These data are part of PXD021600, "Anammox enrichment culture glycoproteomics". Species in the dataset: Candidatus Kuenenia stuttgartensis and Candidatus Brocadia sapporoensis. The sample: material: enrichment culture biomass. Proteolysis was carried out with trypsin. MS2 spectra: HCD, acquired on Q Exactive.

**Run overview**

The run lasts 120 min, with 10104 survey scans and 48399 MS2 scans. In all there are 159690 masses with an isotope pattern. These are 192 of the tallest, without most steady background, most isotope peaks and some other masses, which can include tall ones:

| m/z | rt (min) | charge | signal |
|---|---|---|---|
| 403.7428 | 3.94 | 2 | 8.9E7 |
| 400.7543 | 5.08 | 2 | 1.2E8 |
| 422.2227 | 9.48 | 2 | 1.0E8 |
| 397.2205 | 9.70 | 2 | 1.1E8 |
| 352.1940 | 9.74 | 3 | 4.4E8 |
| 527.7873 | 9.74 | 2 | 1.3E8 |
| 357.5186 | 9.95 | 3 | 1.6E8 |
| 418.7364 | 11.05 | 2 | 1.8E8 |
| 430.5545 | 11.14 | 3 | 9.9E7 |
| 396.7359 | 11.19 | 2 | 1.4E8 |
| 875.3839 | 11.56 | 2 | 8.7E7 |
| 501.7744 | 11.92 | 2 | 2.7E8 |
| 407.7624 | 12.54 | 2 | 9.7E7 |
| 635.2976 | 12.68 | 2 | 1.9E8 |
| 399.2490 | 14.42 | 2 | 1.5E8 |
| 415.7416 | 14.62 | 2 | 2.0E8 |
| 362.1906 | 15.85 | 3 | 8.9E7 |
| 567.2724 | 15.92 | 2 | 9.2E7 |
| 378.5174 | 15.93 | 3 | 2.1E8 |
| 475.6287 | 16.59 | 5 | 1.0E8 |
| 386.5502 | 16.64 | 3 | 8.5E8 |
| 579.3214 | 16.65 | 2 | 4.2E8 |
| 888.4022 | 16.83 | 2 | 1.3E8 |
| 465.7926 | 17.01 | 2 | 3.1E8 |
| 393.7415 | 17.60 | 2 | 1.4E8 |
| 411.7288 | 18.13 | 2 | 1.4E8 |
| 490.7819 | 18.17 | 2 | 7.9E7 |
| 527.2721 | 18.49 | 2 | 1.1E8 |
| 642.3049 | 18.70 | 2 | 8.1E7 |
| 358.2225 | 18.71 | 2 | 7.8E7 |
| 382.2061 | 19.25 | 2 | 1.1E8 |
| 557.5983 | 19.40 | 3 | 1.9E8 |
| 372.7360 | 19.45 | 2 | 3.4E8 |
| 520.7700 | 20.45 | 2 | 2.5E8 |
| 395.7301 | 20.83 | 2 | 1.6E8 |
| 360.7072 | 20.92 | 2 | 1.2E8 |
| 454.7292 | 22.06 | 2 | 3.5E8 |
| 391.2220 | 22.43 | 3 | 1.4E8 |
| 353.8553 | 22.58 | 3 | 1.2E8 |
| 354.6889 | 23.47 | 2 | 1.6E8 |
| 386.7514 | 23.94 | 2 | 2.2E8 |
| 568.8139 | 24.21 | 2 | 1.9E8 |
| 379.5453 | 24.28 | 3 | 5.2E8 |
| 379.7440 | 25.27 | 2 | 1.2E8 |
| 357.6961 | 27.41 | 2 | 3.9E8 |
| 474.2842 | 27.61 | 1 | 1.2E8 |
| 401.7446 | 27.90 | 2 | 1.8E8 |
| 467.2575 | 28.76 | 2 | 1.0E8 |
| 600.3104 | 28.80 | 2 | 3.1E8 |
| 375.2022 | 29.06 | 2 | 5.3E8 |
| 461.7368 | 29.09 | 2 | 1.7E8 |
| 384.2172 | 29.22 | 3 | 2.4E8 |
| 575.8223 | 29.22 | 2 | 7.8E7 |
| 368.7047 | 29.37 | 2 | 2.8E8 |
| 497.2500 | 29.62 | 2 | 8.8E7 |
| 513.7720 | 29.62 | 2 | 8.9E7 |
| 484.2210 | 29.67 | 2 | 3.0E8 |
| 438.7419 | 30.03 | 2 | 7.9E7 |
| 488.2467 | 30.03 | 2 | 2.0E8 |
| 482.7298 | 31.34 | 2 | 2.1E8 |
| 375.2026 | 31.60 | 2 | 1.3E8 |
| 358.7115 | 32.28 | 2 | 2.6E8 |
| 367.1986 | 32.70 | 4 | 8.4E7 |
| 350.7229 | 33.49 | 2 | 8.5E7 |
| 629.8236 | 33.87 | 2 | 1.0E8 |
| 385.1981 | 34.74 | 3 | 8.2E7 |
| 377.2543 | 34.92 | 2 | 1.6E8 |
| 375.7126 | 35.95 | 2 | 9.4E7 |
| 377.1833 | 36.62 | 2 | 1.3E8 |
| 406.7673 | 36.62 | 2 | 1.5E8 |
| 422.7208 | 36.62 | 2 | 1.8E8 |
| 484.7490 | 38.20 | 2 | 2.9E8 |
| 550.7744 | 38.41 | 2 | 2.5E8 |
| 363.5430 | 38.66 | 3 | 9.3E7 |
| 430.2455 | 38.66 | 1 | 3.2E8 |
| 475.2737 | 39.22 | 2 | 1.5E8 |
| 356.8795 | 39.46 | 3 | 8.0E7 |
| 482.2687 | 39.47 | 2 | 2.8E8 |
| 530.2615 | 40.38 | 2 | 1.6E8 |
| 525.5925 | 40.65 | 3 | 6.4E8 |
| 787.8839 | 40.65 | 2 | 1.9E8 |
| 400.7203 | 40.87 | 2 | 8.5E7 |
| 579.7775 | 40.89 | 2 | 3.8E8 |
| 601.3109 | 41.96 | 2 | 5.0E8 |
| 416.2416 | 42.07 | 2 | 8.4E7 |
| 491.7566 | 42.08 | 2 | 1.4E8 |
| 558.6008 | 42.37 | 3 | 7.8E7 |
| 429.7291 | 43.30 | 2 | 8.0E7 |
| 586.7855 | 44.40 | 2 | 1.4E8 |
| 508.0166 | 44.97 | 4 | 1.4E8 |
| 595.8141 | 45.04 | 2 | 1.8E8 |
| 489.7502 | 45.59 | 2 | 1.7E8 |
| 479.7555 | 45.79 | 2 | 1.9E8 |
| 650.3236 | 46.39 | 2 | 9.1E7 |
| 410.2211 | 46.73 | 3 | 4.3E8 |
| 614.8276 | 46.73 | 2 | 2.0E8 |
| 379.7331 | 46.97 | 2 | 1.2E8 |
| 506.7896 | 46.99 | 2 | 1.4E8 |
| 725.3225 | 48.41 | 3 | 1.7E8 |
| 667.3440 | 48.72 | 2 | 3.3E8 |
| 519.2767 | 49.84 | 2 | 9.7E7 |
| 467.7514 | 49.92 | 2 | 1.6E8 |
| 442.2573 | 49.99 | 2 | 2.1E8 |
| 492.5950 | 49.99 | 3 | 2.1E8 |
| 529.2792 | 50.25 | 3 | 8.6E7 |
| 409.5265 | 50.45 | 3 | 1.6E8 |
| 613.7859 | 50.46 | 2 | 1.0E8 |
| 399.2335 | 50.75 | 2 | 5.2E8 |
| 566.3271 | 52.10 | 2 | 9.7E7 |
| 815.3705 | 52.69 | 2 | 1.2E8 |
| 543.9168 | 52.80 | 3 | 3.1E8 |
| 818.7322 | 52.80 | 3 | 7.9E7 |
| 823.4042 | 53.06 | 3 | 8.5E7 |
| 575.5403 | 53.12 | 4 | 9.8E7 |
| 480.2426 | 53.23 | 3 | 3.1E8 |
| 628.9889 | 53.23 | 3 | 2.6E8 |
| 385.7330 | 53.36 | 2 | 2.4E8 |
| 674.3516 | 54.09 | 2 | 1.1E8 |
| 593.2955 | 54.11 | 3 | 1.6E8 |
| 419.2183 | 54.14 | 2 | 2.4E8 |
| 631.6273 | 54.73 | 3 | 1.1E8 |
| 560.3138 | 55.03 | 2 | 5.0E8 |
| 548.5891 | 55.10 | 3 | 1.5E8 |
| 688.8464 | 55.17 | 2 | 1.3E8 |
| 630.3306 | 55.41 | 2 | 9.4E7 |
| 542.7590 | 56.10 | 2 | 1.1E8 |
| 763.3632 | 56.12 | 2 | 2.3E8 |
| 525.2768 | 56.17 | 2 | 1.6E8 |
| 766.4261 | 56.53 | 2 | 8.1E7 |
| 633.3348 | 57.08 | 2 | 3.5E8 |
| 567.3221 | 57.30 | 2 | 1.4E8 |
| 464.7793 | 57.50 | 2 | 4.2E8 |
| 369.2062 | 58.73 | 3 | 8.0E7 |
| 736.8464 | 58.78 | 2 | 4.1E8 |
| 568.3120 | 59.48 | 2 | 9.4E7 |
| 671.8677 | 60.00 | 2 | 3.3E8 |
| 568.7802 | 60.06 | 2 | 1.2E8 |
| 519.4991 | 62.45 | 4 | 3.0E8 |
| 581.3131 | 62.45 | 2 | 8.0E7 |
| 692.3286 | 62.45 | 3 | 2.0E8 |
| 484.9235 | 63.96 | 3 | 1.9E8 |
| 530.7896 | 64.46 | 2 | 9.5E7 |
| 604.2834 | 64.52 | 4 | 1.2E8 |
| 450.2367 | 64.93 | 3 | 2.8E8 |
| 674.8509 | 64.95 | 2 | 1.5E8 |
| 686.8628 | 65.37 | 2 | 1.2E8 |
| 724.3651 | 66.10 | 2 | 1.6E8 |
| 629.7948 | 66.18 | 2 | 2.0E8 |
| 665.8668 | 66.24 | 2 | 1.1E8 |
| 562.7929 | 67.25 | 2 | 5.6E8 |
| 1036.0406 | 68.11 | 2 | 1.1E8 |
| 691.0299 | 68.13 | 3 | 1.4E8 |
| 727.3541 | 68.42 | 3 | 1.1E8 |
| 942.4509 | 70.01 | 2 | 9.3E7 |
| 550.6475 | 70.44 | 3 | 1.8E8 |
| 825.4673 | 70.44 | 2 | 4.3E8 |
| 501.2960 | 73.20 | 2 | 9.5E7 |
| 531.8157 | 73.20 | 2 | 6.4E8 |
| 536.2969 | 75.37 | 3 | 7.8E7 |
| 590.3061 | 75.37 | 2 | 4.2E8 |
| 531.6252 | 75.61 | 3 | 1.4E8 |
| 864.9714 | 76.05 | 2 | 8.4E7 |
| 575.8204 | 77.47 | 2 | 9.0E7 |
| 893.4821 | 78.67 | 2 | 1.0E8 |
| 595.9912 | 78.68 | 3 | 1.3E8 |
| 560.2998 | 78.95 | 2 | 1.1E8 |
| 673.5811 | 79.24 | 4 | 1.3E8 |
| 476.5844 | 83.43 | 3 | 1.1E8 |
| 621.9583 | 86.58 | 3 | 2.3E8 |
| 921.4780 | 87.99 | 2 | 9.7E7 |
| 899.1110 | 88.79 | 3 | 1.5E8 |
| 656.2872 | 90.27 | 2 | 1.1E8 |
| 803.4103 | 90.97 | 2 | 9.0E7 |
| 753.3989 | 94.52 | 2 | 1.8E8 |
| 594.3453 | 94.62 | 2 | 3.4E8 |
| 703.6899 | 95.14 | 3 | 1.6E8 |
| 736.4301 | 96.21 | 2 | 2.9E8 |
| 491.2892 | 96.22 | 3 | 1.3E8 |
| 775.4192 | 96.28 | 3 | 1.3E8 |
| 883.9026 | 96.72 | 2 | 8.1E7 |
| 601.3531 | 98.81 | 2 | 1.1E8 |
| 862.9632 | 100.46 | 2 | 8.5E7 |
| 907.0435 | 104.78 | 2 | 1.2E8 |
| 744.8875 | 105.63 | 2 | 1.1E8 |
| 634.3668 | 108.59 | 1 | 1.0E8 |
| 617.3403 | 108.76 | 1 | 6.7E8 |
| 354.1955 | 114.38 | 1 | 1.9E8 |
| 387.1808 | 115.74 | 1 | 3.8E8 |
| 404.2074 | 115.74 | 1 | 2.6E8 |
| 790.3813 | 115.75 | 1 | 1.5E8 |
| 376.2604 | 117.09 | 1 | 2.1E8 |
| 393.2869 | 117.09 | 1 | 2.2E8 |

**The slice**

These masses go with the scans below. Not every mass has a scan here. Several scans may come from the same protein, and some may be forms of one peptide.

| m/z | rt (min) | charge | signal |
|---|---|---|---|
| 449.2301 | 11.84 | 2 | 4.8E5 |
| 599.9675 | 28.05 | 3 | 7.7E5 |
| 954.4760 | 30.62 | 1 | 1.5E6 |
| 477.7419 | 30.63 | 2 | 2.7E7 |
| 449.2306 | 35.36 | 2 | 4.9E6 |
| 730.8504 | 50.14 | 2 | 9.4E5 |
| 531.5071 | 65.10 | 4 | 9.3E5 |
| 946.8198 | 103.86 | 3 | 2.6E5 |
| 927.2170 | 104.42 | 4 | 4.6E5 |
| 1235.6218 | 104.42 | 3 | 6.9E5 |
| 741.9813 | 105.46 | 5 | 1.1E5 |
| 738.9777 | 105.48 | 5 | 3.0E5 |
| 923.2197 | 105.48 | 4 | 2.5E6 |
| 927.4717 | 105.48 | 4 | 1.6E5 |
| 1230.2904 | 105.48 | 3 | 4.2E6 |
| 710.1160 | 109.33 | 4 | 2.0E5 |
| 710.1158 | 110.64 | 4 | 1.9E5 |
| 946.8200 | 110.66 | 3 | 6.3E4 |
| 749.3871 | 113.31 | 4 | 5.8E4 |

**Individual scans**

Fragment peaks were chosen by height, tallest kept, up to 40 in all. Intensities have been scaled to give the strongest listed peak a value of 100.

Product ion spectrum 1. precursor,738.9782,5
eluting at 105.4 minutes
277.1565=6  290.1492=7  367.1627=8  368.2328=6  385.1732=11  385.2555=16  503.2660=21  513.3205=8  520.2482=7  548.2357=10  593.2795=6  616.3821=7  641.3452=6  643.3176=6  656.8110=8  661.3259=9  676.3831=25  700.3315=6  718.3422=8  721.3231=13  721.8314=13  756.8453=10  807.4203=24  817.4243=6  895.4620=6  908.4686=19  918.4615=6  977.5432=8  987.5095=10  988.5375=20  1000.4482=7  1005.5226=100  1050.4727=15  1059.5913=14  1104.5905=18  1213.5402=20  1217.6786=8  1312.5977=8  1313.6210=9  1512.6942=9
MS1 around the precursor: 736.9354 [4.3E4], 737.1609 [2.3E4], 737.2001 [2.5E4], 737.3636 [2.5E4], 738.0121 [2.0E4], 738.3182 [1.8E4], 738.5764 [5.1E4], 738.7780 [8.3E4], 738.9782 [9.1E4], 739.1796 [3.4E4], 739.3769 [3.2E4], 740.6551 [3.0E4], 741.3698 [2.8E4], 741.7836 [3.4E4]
Peak annotations: 385.2555 -> y3; 513.3205 -> y4; 676.3831 -> y5; 807.4203 -> y6; 908.4686 -> y7; 1005.5226 -> y8; 503.2660 -> y8 2+; 1104.5905 -> y9; 1217.6786 -> y10; 277.1565 -> b2; 641.3452 -> b5; 1050.4727 -> b8; 1213.5402 -> b9; 1312.5977 -> b10; 656.8110 -> b10 2+; 721.3231 -> b11 2+; 1512.6942 -> b12; 756.8453 -> b12 2+; 368.2328 -> y3-NH3; 987.5095 -> y8-H2O; 385.1732 -> internal PGTE; 548.2357 -> internal PGTEY; 661.3259 -> internal PGTEYI; 721.8314 -> b11 2+ isotope
Peptide: YLNIHYMDYVEALGALGPGTEYIVPTMYQPIR as its M+3 isotope [90%]
From: Putative PQQ biosynthesis protein C (pqqC, Q1PYI1, Kuenenia stuttgartiensis)

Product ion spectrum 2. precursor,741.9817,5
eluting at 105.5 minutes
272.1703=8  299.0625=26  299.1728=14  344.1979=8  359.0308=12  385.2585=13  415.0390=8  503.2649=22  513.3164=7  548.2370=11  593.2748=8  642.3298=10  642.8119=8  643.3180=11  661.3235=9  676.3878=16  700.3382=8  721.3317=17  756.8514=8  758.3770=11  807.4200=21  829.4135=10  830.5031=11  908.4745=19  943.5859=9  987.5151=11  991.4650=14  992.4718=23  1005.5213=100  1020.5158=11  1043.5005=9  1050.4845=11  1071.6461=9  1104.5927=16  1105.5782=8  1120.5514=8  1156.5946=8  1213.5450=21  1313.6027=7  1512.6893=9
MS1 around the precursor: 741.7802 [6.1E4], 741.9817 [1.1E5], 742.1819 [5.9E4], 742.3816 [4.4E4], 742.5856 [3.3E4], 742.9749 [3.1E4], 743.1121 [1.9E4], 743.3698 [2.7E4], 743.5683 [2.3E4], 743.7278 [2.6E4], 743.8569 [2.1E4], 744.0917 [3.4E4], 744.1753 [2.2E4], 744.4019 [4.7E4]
Peak annotations: 385.2585 -> y3; 513.3164 -> y4; 676.3878 -> y5; 807.4200 -> y6; 908.4745 -> y7; 1005.5213 -> y8; 503.2649 -> y8 2+; 1104.5927 -> y9; 1050.4845 -> b8; 1213.5450 -> b9; 721.3317 -> b11 2+; 1512.6893 -> b12; 756.8514 -> b12 2+; 987.5151 -> y8-H2O; 299.1728 -> internal GALG
Peptide: YLNIHYMDYVEALGALGP[+15.9949]GTEYIVPTMYQPIR as its M+2 isotope [90%]
From: Putative PQQ biosynthesis protein C (pqqC, Q1PYI1, Kuenenia stuttgartiensis)

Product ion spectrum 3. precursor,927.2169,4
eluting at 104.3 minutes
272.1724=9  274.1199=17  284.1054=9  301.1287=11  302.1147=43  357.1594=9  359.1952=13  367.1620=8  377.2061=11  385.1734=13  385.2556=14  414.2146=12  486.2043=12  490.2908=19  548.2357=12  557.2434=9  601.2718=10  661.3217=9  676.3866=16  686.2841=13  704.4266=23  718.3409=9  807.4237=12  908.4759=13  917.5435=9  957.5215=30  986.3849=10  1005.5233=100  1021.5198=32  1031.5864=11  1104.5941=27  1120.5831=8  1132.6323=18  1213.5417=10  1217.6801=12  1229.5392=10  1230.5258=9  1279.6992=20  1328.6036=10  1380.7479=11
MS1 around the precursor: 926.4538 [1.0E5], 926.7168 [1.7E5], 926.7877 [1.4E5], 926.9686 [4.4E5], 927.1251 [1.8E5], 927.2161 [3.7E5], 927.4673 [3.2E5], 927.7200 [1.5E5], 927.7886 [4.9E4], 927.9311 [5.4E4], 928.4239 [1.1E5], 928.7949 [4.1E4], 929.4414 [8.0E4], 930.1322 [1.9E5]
Peak annotations: 385.2556 -> y3; 676.3866 -> y5; 807.4237 -> y6; 908.4759 -> y7; 1005.5233 -> y8; 1104.5941 -> y9; 1217.6801 -> y10; 1380.7479 -> y11; 1229.5392 -> b9; 1328.6036 -> b10; 385.1734 -> internal PGTE; 414.2146 -> internal IHY; 548.2357 -> internal PGTEY; 661.3217 -> internal PGTEYI
Peptide: YLNIHYM[+15.9949]DYVEALGALGPGTEYIVPTMYQPIR as its M+2 isotope [85%] / something else [15%]
From: Putative PQQ biosynthesis protein C (pqqC, Q1PYI1, Kuenenia stuttgartiensis)

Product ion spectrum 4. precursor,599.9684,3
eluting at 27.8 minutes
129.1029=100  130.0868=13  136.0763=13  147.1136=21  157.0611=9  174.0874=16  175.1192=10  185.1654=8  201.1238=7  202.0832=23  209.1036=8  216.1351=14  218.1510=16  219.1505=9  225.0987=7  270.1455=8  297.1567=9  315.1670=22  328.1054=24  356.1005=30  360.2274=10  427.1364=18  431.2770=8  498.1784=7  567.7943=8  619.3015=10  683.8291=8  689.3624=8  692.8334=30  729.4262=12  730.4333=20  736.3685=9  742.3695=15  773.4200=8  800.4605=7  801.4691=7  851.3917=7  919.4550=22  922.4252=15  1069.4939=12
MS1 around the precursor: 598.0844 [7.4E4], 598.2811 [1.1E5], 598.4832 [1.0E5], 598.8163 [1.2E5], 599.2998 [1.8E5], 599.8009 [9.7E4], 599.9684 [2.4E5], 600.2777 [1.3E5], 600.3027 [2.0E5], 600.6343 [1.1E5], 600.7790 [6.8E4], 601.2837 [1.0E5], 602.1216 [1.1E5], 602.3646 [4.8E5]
Peak annotations: 147.1136 -> y1; 431.2770 -> y3; 689.3624 -> y5; 919.4550 -> y7; 567.7943 -> y9 2+; 619.3015 -> y10 2+; 692.8334 -> y11 2+; 742.3695 -> y12 2+; 202.0832 -> b2; 315.1670 -> b3; 129.1029 -> y1-H2O; 130.0868 -> y1-NH3; 683.8291 -> y11-H2O 2+; 297.1567 -> b3-H2O; 174.0874 -> a2; 360.2274 -> internal LVF
Peptide: NSLVFCSKTEEEQRK [99%]
From: Putative PQQ biosynthesis protein C (pqqC, Q1PYI1, Kuenenia stuttgartiensis)

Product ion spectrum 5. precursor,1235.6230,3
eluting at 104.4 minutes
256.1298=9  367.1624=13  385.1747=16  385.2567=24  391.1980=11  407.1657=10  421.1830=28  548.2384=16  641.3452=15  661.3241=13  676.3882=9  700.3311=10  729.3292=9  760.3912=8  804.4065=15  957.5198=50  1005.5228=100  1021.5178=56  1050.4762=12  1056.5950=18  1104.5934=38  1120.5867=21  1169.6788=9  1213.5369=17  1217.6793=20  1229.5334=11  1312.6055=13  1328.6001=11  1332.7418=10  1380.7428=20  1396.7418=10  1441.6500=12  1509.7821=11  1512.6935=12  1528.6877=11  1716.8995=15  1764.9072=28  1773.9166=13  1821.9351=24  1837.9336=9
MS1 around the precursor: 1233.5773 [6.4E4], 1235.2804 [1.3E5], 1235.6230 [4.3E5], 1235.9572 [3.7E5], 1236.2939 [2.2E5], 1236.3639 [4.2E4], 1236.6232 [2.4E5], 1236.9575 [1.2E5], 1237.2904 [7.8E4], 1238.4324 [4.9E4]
Peak annotations: 385.2567 -> y3; 676.3882 -> y5; 1005.5228 -> y8; 1104.5934 -> y9; 1217.6793 -> y10; 1380.7428 -> y11; 1509.7821 -> y12; 1837.9336 -> y16; 391.1980 -> b3; 641.3452 -> b5; 804.4065 -> b6; 1050.4762 -> b8; 1213.5369 -> b9; 1312.6055 -> b10; 1441.6500 -> b11; 1512.6935 -> b12
Peptide: YLNIHYMDYVEALGALGP[+15.9949]GTEYIVPTMYQPIR as its M+1 isotope [65%] / YLNIHYM[+15.9949]DYVEALGALGPGTEYIVPTMYQPIR as its M+1 isotope [30%]
Too few site-determining ions to place the modification firmly.
From: Putative PQQ biosynthesis protein C (pqqC, Q1PYI1, Kuenenia stuttgartiensis)

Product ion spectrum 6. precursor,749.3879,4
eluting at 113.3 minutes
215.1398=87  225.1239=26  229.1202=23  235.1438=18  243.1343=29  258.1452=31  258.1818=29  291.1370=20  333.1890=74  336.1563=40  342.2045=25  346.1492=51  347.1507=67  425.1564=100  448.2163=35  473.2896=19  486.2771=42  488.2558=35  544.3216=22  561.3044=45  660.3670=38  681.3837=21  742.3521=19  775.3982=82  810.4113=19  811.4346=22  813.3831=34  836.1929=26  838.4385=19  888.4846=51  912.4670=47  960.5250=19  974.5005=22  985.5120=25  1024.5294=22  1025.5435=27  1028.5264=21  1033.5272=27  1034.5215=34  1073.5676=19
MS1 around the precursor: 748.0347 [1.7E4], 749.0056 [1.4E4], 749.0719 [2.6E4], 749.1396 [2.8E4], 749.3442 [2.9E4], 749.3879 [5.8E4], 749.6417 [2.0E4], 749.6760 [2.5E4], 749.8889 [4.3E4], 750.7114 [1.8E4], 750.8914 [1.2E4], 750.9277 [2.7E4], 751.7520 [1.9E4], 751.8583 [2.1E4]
Peak annotations: 473.2896 -> y4; 544.3216 -> y5; 681.3837 -> y6; 810.4113 -> y7; 1024.5294 -> y9; 742.3521 -> b7; 813.3831 -> b8; 912.4670 -> b9; 1025.5435 -> b10; 985.5120 -> b18 2+; 448.2163 -> b9-NH3 2+; 1034.5215 -> b19-NH3 2+
Peptide: RAGLNDDAVLFFSAHIELDVEHAANIR as its M+1 isotope [90%]
From: Putative PQQ biosynthesis protein C (pqqC, Q1PYI1, Kuenenia stuttgartiensis)

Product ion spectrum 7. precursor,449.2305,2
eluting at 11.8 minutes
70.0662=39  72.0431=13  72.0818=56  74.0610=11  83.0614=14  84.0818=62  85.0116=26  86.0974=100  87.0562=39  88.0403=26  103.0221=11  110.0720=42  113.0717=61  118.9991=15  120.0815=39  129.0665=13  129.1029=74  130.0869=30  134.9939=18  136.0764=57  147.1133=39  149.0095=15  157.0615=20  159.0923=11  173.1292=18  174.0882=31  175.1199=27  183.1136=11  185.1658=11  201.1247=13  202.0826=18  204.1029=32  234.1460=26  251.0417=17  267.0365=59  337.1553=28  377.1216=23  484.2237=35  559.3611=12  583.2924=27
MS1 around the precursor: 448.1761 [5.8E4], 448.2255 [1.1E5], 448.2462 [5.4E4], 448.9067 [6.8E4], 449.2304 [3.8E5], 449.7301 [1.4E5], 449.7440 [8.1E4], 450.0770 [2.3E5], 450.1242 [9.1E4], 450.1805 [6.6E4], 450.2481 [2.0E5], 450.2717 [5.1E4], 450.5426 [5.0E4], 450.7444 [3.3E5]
Peak annotations: 147.1133 -> y1; 234.1460 -> y2; 337.1553 -> y3; 484.2237 -> y4; 583.2924 -> y5; 202.0826 -> b2; 129.1029 -> y1-H2O; 130.0869 -> y1-NH3; 87.0562 -> a1; 174.0882 -> a2; 72.0818 -> immonium V; 84.0818 -> immonium K-NH3; 86.0974 -> immonium L/I; 120.0815 -> immonium F
Peptide: NSLVFCSK [99%]
From: Putative PQQ biosynthesis protein C (pqqC, Q1PYI1, Kuenenia stuttgartiensis)

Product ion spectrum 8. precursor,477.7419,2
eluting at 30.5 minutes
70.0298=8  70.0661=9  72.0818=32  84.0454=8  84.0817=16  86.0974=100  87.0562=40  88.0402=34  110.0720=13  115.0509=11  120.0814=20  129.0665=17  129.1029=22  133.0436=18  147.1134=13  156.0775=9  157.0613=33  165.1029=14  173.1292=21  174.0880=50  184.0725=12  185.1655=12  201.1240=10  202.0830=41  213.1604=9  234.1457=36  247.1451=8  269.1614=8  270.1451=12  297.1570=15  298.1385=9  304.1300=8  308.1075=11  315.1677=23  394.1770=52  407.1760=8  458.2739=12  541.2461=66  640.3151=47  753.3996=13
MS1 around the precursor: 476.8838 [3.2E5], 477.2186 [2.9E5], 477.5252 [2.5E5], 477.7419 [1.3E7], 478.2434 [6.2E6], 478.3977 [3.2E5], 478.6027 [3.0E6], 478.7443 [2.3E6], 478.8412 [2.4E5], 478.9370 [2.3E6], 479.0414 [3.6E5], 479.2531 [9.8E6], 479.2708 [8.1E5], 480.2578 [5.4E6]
Compared with scan 7, this peptide measures about 57.02 Da heavier. The peaks in common include scan 7's b2, y1 and y2. Moved by the same mass: that scan's y3 to 394.1770, y4 to 541.2461, y5 to 640.3151.
Peak annotations: 147.1134 -> y1; 234.1457 -> y2; 394.1770 -> y3; 541.2461 -> y4; 640.3151 -> y5; 753.3996 -> y6; 202.0830 -> b2; 315.1677 -> b3; 129.1029 -> y1-H2O; 184.0725 -> b2-H2O; 297.1570 -> b3-H2O; 298.1385 -> b3-NH3; 87.0562 -> a1; 174.0880 -> a2; 173.1292 -> internal SL-CO; 185.1655 -> internal LV-CO; 201.1240 -> internal SL; 213.1604 -> internal LV; 247.1451 -> internal VF; 308.1075 -> internal FC[+57.0215]; 407.1760 -> internal VFC[+57.0215]; 72.0818 -> immonium V; 84.0817 -> immonium K-NH3; 86.0974 -> immonium L/I; 120.0814 -> immonium F; 133.0436 -> immonium C(cam)
Peptide: NSLVFC[+57.0215]SK [99%]
From: Putative PQQ biosynthesis protein C (pqqC, Q1PYI1, Kuenenia stuttgartiensis)

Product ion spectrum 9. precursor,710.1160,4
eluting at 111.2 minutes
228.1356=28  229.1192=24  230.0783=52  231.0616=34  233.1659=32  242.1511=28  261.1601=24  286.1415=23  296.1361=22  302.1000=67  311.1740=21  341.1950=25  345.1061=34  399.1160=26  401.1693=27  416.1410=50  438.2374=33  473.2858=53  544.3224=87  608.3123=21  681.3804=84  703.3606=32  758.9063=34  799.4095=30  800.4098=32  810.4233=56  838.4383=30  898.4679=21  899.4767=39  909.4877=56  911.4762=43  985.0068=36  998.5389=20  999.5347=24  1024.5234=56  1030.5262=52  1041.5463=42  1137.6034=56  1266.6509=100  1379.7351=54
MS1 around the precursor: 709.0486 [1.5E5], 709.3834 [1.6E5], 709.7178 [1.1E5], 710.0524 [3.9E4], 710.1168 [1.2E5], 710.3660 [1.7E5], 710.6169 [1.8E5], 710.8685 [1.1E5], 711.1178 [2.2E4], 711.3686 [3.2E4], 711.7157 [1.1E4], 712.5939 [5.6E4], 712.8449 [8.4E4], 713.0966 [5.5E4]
Peak annotations: 473.2858 -> y4; 544.3224 -> y5; 681.3804 -> y6; 341.1950 -> y6 2+; 810.4233 -> y7; 909.4877 -> y8; 1024.5234 -> y9; 1137.6034 -> y10; 1266.6509 -> y11; 1379.7351 -> y12; 758.9063 -> y13 2+; 911.4762 -> y16 2+; 985.0068 -> y17 2+; 1041.5463 -> y18 2+; 242.1511 -> b3; 228.1356 -> internal LN; 229.1192 -> internal LD; 230.0783 -> internal ND; 231.0616 -> internal DD; 233.1659 -> internal LF-CO; 261.1601 -> internal LF; 286.1415 -> internal DAV; 296.1361 -> internal SAH; 302.1000 -> internal DDA; 345.1061 -> internal NDD; 401.1693 -> internal DDAV; 416.1410 -> internal NDDA
Peptide: AGLNDDAVLFFSAHIELDVEHAANIR [99%]
From: Putative PQQ biosynthesis protein C (pqqC, Q1PYI1, Kuenenia stuttgartiensis)

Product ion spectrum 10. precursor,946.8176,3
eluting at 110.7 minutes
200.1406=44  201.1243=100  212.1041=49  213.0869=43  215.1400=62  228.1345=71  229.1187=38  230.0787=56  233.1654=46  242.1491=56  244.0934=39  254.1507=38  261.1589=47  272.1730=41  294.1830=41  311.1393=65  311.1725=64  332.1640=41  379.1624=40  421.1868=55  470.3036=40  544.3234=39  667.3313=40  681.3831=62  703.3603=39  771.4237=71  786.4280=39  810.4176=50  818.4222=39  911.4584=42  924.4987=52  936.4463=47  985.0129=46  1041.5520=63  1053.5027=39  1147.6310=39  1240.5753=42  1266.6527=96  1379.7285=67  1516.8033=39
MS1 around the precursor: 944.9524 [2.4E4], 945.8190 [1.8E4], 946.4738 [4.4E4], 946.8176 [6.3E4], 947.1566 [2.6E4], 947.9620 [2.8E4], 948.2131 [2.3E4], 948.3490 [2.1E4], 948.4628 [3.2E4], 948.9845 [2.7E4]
Peak annotations: 544.3234 -> y5; 681.3831 -> y6; 810.4176 -> y7; 1266.6527 -> y11; 1379.7285 -> y12; 1516.8033 -> y13; 911.4584 -> y16 2+; 985.0129 -> y17 2+; 1041.5520 -> y18 2+; 242.1491 -> b3
Peptide: AGLNDDAVLFFSAHIELDVEHAANIR as its M+1 isotope [85%] / something else [15%]
From: Putative PQQ biosynthesis protein C (pqqC, Q1PYI1, Kuenenia stuttgartiensis)

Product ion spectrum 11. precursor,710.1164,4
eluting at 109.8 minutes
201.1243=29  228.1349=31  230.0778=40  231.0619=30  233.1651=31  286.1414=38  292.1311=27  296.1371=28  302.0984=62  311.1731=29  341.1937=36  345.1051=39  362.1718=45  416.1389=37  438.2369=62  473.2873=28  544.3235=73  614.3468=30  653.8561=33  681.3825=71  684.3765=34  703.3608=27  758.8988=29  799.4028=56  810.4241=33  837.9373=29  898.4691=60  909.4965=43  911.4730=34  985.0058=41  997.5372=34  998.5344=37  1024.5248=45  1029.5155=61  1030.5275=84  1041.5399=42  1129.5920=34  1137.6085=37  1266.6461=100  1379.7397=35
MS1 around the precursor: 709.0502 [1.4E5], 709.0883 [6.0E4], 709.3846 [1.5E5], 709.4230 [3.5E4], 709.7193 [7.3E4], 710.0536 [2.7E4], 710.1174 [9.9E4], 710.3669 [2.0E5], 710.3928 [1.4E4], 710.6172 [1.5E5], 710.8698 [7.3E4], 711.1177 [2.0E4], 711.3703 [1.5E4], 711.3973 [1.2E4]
The same precursor as scan 9. The peaks in common include scan 9's y9, y10, y11, y12, y13 2+, y16 2+, y17 2+ and y18 2+.
Peak annotations: 473.2873 -> y4; 544.3235 -> y5; 681.3825 -> y6; 341.1937 -> y6 2+; 810.4241 -> y7; 909.4965 -> y8; 1024.5248 -> y9; 1137.6085 -> y10; 1266.6461 -> y11; 1379.7397 -> y12; 758.8988 -> y13 2+; 837.9373 -> y15 2+; 911.4730 -> y16 2+; 985.0058 -> y17 2+; 1041.5399 -> y18 2+; 898.4691 -> b17-H2O 2+; 228.1349 -> internal LN; 230.0778 -> internal ND; 231.0619 -> internal DD; 286.1414 -> internal DAV; 296.1371 -> internal SAH; 302.0984 -> internal DDA; 345.1051 -> internal NDD
Peptide: AGLNDDAVLFFSAHIELDVEHAANIR [99%]
From: Putative PQQ biosynthesis protein C (pqqC, Q1PYI1, Kuenenia stuttgartiensis)

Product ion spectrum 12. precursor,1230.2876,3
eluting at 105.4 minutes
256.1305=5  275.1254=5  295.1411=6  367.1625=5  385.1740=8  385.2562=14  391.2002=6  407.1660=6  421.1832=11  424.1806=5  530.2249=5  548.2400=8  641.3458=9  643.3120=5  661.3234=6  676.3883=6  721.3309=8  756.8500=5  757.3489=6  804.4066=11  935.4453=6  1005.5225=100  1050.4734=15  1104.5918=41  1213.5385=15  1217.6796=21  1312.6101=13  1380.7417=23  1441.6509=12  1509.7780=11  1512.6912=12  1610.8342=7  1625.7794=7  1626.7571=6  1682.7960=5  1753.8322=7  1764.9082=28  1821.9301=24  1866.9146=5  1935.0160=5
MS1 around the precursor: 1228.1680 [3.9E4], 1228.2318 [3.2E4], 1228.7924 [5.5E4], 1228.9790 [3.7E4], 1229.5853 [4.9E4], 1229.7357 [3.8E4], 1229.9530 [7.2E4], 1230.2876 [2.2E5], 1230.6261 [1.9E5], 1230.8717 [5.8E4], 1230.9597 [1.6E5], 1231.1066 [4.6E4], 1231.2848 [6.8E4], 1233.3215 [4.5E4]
Peak annotations: 385.2562 -> y3; 676.3883 -> y5; 1005.5225 -> y8; 1104.5918 -> y9; 1217.6796 -> y10; 1380.7417 -> y11; 1509.7780 -> y12; 1610.8342 -> y13; 1764.9082 -> y15; 1821.9301 -> y16; 1935.0160 -> y17; 391.2002 -> b3; 641.3458 -> b5; 804.4066 -> b6; 935.4453 -> b7; 1050.4734 -> b8; 1213.5385 -> b9; 1312.6101 -> b10; 1441.6509 -> b11; 721.3309 -> b11 2+; 1512.6912 -> b12; 756.8500 -> b12 2+; 1625.7794 -> b13; 1682.7960 -> b14; 1753.8322 -> b15; 1866.9146 -> b16; 256.1305 -> internal PGT; 385.1740 -> internal PGTE; 548.2400 -> internal PGTEY; 661.3234 -> internal PGTEYI; 757.3489 -> b12 2+ isotope
Peptide: YLNIHYMDYVEALGALGPGTEYIVPTMYQPIR as its M+1 isotope [99%]
From: Putative PQQ biosynthesis protein C (pqqC, Q1PYI1, Kuenenia stuttgartiensis)

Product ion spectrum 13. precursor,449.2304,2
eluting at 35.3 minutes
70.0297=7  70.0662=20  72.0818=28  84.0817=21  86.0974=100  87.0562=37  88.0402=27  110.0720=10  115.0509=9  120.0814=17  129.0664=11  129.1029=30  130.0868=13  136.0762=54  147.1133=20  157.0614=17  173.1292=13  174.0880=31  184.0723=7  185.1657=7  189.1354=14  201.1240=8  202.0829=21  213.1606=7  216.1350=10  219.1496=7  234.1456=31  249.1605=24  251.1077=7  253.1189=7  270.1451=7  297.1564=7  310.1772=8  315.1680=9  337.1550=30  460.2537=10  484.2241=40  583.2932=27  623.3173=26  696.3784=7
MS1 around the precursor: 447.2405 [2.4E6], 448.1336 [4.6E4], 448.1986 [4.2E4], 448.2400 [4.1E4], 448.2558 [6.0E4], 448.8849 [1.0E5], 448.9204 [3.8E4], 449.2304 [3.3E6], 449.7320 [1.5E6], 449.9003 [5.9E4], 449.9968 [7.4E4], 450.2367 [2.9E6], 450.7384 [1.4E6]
Same precursor as scan 7, but 24 min later. Recurring here: that scan's b2, y1, y2, y3, y4 and y5.
Peak annotations: 147.1133 -> y1; 234.1456 -> y2; 337.1550 -> y3; 484.2241 -> y4; 583.2932 -> y5; 696.3784 -> y6; 202.0829 -> b2; 315.1680 -> b3; 129.1029 -> y1-H2O; 130.0868 -> y1-NH3; 216.1350 -> y2-H2O; 184.0723 -> b2-H2O; 297.1564 -> b3-H2O; 87.0562 -> a1; 174.0880 -> a2; 173.1292 -> internal SL-CO; 185.1657 -> internal LV-CO; 201.1240 -> internal SL; 213.1606 -> internal LV; 72.0818 -> immonium V; 84.0817 -> immonium K-NH3; 86.0974 -> immonium L/I; 120.0814 -> immonium F
Peptide: NSLVFCSK [99%]
From: Putative PQQ biosynthesis protein C (pqqC, Q1PYI1, Kuenenia stuttgartiensis)

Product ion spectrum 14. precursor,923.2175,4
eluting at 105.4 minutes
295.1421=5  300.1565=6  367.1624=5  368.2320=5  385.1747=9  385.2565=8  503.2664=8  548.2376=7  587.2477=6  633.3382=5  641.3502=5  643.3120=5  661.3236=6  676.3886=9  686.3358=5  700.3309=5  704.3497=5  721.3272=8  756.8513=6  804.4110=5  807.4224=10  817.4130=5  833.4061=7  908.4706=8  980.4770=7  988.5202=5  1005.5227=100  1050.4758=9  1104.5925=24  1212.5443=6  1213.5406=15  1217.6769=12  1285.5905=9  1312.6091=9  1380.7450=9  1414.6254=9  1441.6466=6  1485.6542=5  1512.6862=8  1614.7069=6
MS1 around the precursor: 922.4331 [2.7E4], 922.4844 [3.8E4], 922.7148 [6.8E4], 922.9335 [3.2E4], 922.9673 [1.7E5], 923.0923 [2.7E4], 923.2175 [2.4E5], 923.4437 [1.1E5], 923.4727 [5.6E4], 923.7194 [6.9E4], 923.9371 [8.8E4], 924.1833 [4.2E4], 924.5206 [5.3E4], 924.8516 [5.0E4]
Peak annotations: 385.2565 -> y3; 676.3886 -> y5; 807.4224 -> y6; 908.4706 -> y7; 1005.5227 -> y8; 503.2664 -> y8 2+; 1104.5925 -> y9; 1217.6769 -> y10; 1380.7450 -> y11; 641.3502 -> b5; 804.4110 -> b6; 1050.4758 -> b8; 1213.5406 -> b9; 1312.6091 -> b10; 1441.6466 -> b11; 721.3272 -> b11 2+; 1512.6862 -> b12; 756.8513 -> b12 2+; 368.2320 -> y3-NH3; 300.1565 -> internal VEA; 385.1747 -> internal PGTE; 548.2376 -> internal PGTEY; 661.3236 -> internal PGTEYI
Peptide: YLNIHYMDYVEALGALGPGTEYIVPTMYQPIR as its M+2 isotope [90%]
From: Putative PQQ biosynthesis protein C (pqqC, Q1PYI1, Kuenenia stuttgartiensis)

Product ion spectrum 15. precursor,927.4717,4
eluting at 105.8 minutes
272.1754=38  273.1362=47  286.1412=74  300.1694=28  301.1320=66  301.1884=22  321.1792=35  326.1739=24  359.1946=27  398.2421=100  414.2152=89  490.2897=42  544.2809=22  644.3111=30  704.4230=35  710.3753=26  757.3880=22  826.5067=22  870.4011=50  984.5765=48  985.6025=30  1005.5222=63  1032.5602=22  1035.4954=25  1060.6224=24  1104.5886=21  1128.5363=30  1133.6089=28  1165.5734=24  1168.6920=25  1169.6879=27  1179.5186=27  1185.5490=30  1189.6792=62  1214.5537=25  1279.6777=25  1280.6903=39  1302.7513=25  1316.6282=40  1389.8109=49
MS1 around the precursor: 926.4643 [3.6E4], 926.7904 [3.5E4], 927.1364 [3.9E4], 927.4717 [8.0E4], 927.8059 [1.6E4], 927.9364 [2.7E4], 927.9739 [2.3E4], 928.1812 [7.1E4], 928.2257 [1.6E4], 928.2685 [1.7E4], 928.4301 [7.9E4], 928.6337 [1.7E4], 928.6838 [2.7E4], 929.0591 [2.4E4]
Peak annotations: 1005.5222 -> y8; 1104.5886 -> y9; 321.1792 -> b5 2+; 544.2809 -> y9-NH3 2+
Peptide: YLNIHYM[+15.9949]DYVEALGALGPGTEYIVPTMYQPIR as its M+3 isotope [25%] / something else [75%]
From: Putative PQQ biosynthesis protein C (pqqC, Q1PYI1, Kuenenia stuttgartiensis), if the peptide is right

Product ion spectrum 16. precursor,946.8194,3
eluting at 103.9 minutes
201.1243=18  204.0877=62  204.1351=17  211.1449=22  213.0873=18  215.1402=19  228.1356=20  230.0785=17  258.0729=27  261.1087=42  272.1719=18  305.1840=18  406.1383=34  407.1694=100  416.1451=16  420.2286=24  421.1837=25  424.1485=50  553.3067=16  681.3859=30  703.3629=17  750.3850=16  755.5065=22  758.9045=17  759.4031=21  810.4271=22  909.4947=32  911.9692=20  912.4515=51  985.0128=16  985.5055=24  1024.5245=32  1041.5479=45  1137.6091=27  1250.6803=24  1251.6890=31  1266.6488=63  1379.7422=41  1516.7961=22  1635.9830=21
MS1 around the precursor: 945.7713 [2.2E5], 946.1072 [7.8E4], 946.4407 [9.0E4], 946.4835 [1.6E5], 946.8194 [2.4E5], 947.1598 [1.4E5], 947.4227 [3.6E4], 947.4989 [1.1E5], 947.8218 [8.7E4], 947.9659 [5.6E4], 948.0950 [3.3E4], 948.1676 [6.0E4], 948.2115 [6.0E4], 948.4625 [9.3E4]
Peak annotations: 681.3859 -> y6; 810.4271 -> y7; 909.4947 -> y8; 1024.5245 -> y9; 1137.6091 -> y10; 1266.6488 -> y11; 1379.7422 -> y12; 1516.7961 -> y13; 758.9045 -> y13 2+; 985.0128 -> y17 2+; 1041.5479 -> y18 2+; 750.3850 -> y13-NH3 2+; 416.1451 -> internal NDDA; 759.4031 -> y13 2+ isotope
Peptide: AGLNDDAVLFFSAHIELDVEHAANIR as its M+1 isotope [90%]
From: Putative PQQ biosynthesis protein C (pqqC, Q1PYI1, Kuenenia stuttgartiensis)

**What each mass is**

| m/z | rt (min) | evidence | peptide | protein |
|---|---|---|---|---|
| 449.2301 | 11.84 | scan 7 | NSLVFCSK | pqqC |
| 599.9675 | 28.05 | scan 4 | NSLVFCSKTEEEQRK | pqqC |
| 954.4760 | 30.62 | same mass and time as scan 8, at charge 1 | NSLVFC[+57.0215]SK | pqqC |
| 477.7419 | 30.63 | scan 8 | NSLVFC[+57.0215]SK | pqqC |
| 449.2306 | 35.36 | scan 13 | NSLVFCSK | pqqC |
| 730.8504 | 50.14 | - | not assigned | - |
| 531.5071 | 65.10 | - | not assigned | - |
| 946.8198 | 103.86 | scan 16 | AGLNDDAVLFFSAHIELDVEHAANIR as its M+1 isotope | pqqC |
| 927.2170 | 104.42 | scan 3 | YLNIHYM[+15.9949]DYVEALGALGPGTEYIVPTMYQPIR as its M+2 isotope | pqqC |
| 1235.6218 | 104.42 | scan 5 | YLNIHYMDYVEALGALGP[+15.9949]GTEYIVPTMYQPIR as its M+1 isotope (site uncertain) | pqqC |
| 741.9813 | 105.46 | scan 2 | YLNIHYMDYVEALGALGP[+15.9949]GTEYIVPTMYQPIR as its M+2 isotope | pqqC |
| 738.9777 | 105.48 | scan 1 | YLNIHYMDYVEALGALGPGTEYIVPTMYQPIR as its M+3 isotope | pqqC |
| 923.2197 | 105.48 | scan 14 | YLNIHYMDYVEALGALGPGTEYIVPTMYQPIR as its M+2 isotope | pqqC |
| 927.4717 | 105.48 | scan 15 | YLNIHYM[+15.9949]DYVEALGALGPGTEYIVPTMYQPIR as its M+3 isotope (only a guess) | pqqC, if the peptide is right |
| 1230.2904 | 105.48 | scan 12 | YLNIHYMDYVEALGALGPGTEYIVPTMYQPIR as its M+1 isotope | pqqC |
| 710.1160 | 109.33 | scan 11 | AGLNDDAVLFFSAHIELDVEHAANIR | pqqC |
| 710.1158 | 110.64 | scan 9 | AGLNDDAVLFFSAHIELDVEHAANIR | pqqC |
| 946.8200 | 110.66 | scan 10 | AGLNDDAVLFFSAHIELDVEHAANIR as its M+1 isotope | pqqC |
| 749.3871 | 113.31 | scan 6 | RAGLNDDAVLFFSAHIELDVEHAANIR as its M+1 isotope | pqqC |

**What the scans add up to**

- Scans 1, 2, 3, 4, 5, 6, 7, 8, 9, 10, 11, 12, 13, 14 and 16: 5 peptides of Putative PQQ biosynthesis protein C (pqqC, Q1PYI1, Kuenenia stuttgartiensis). These scans cover residues 134-165 and 170-211 of its 236 residues. Scan 15 may belong here too.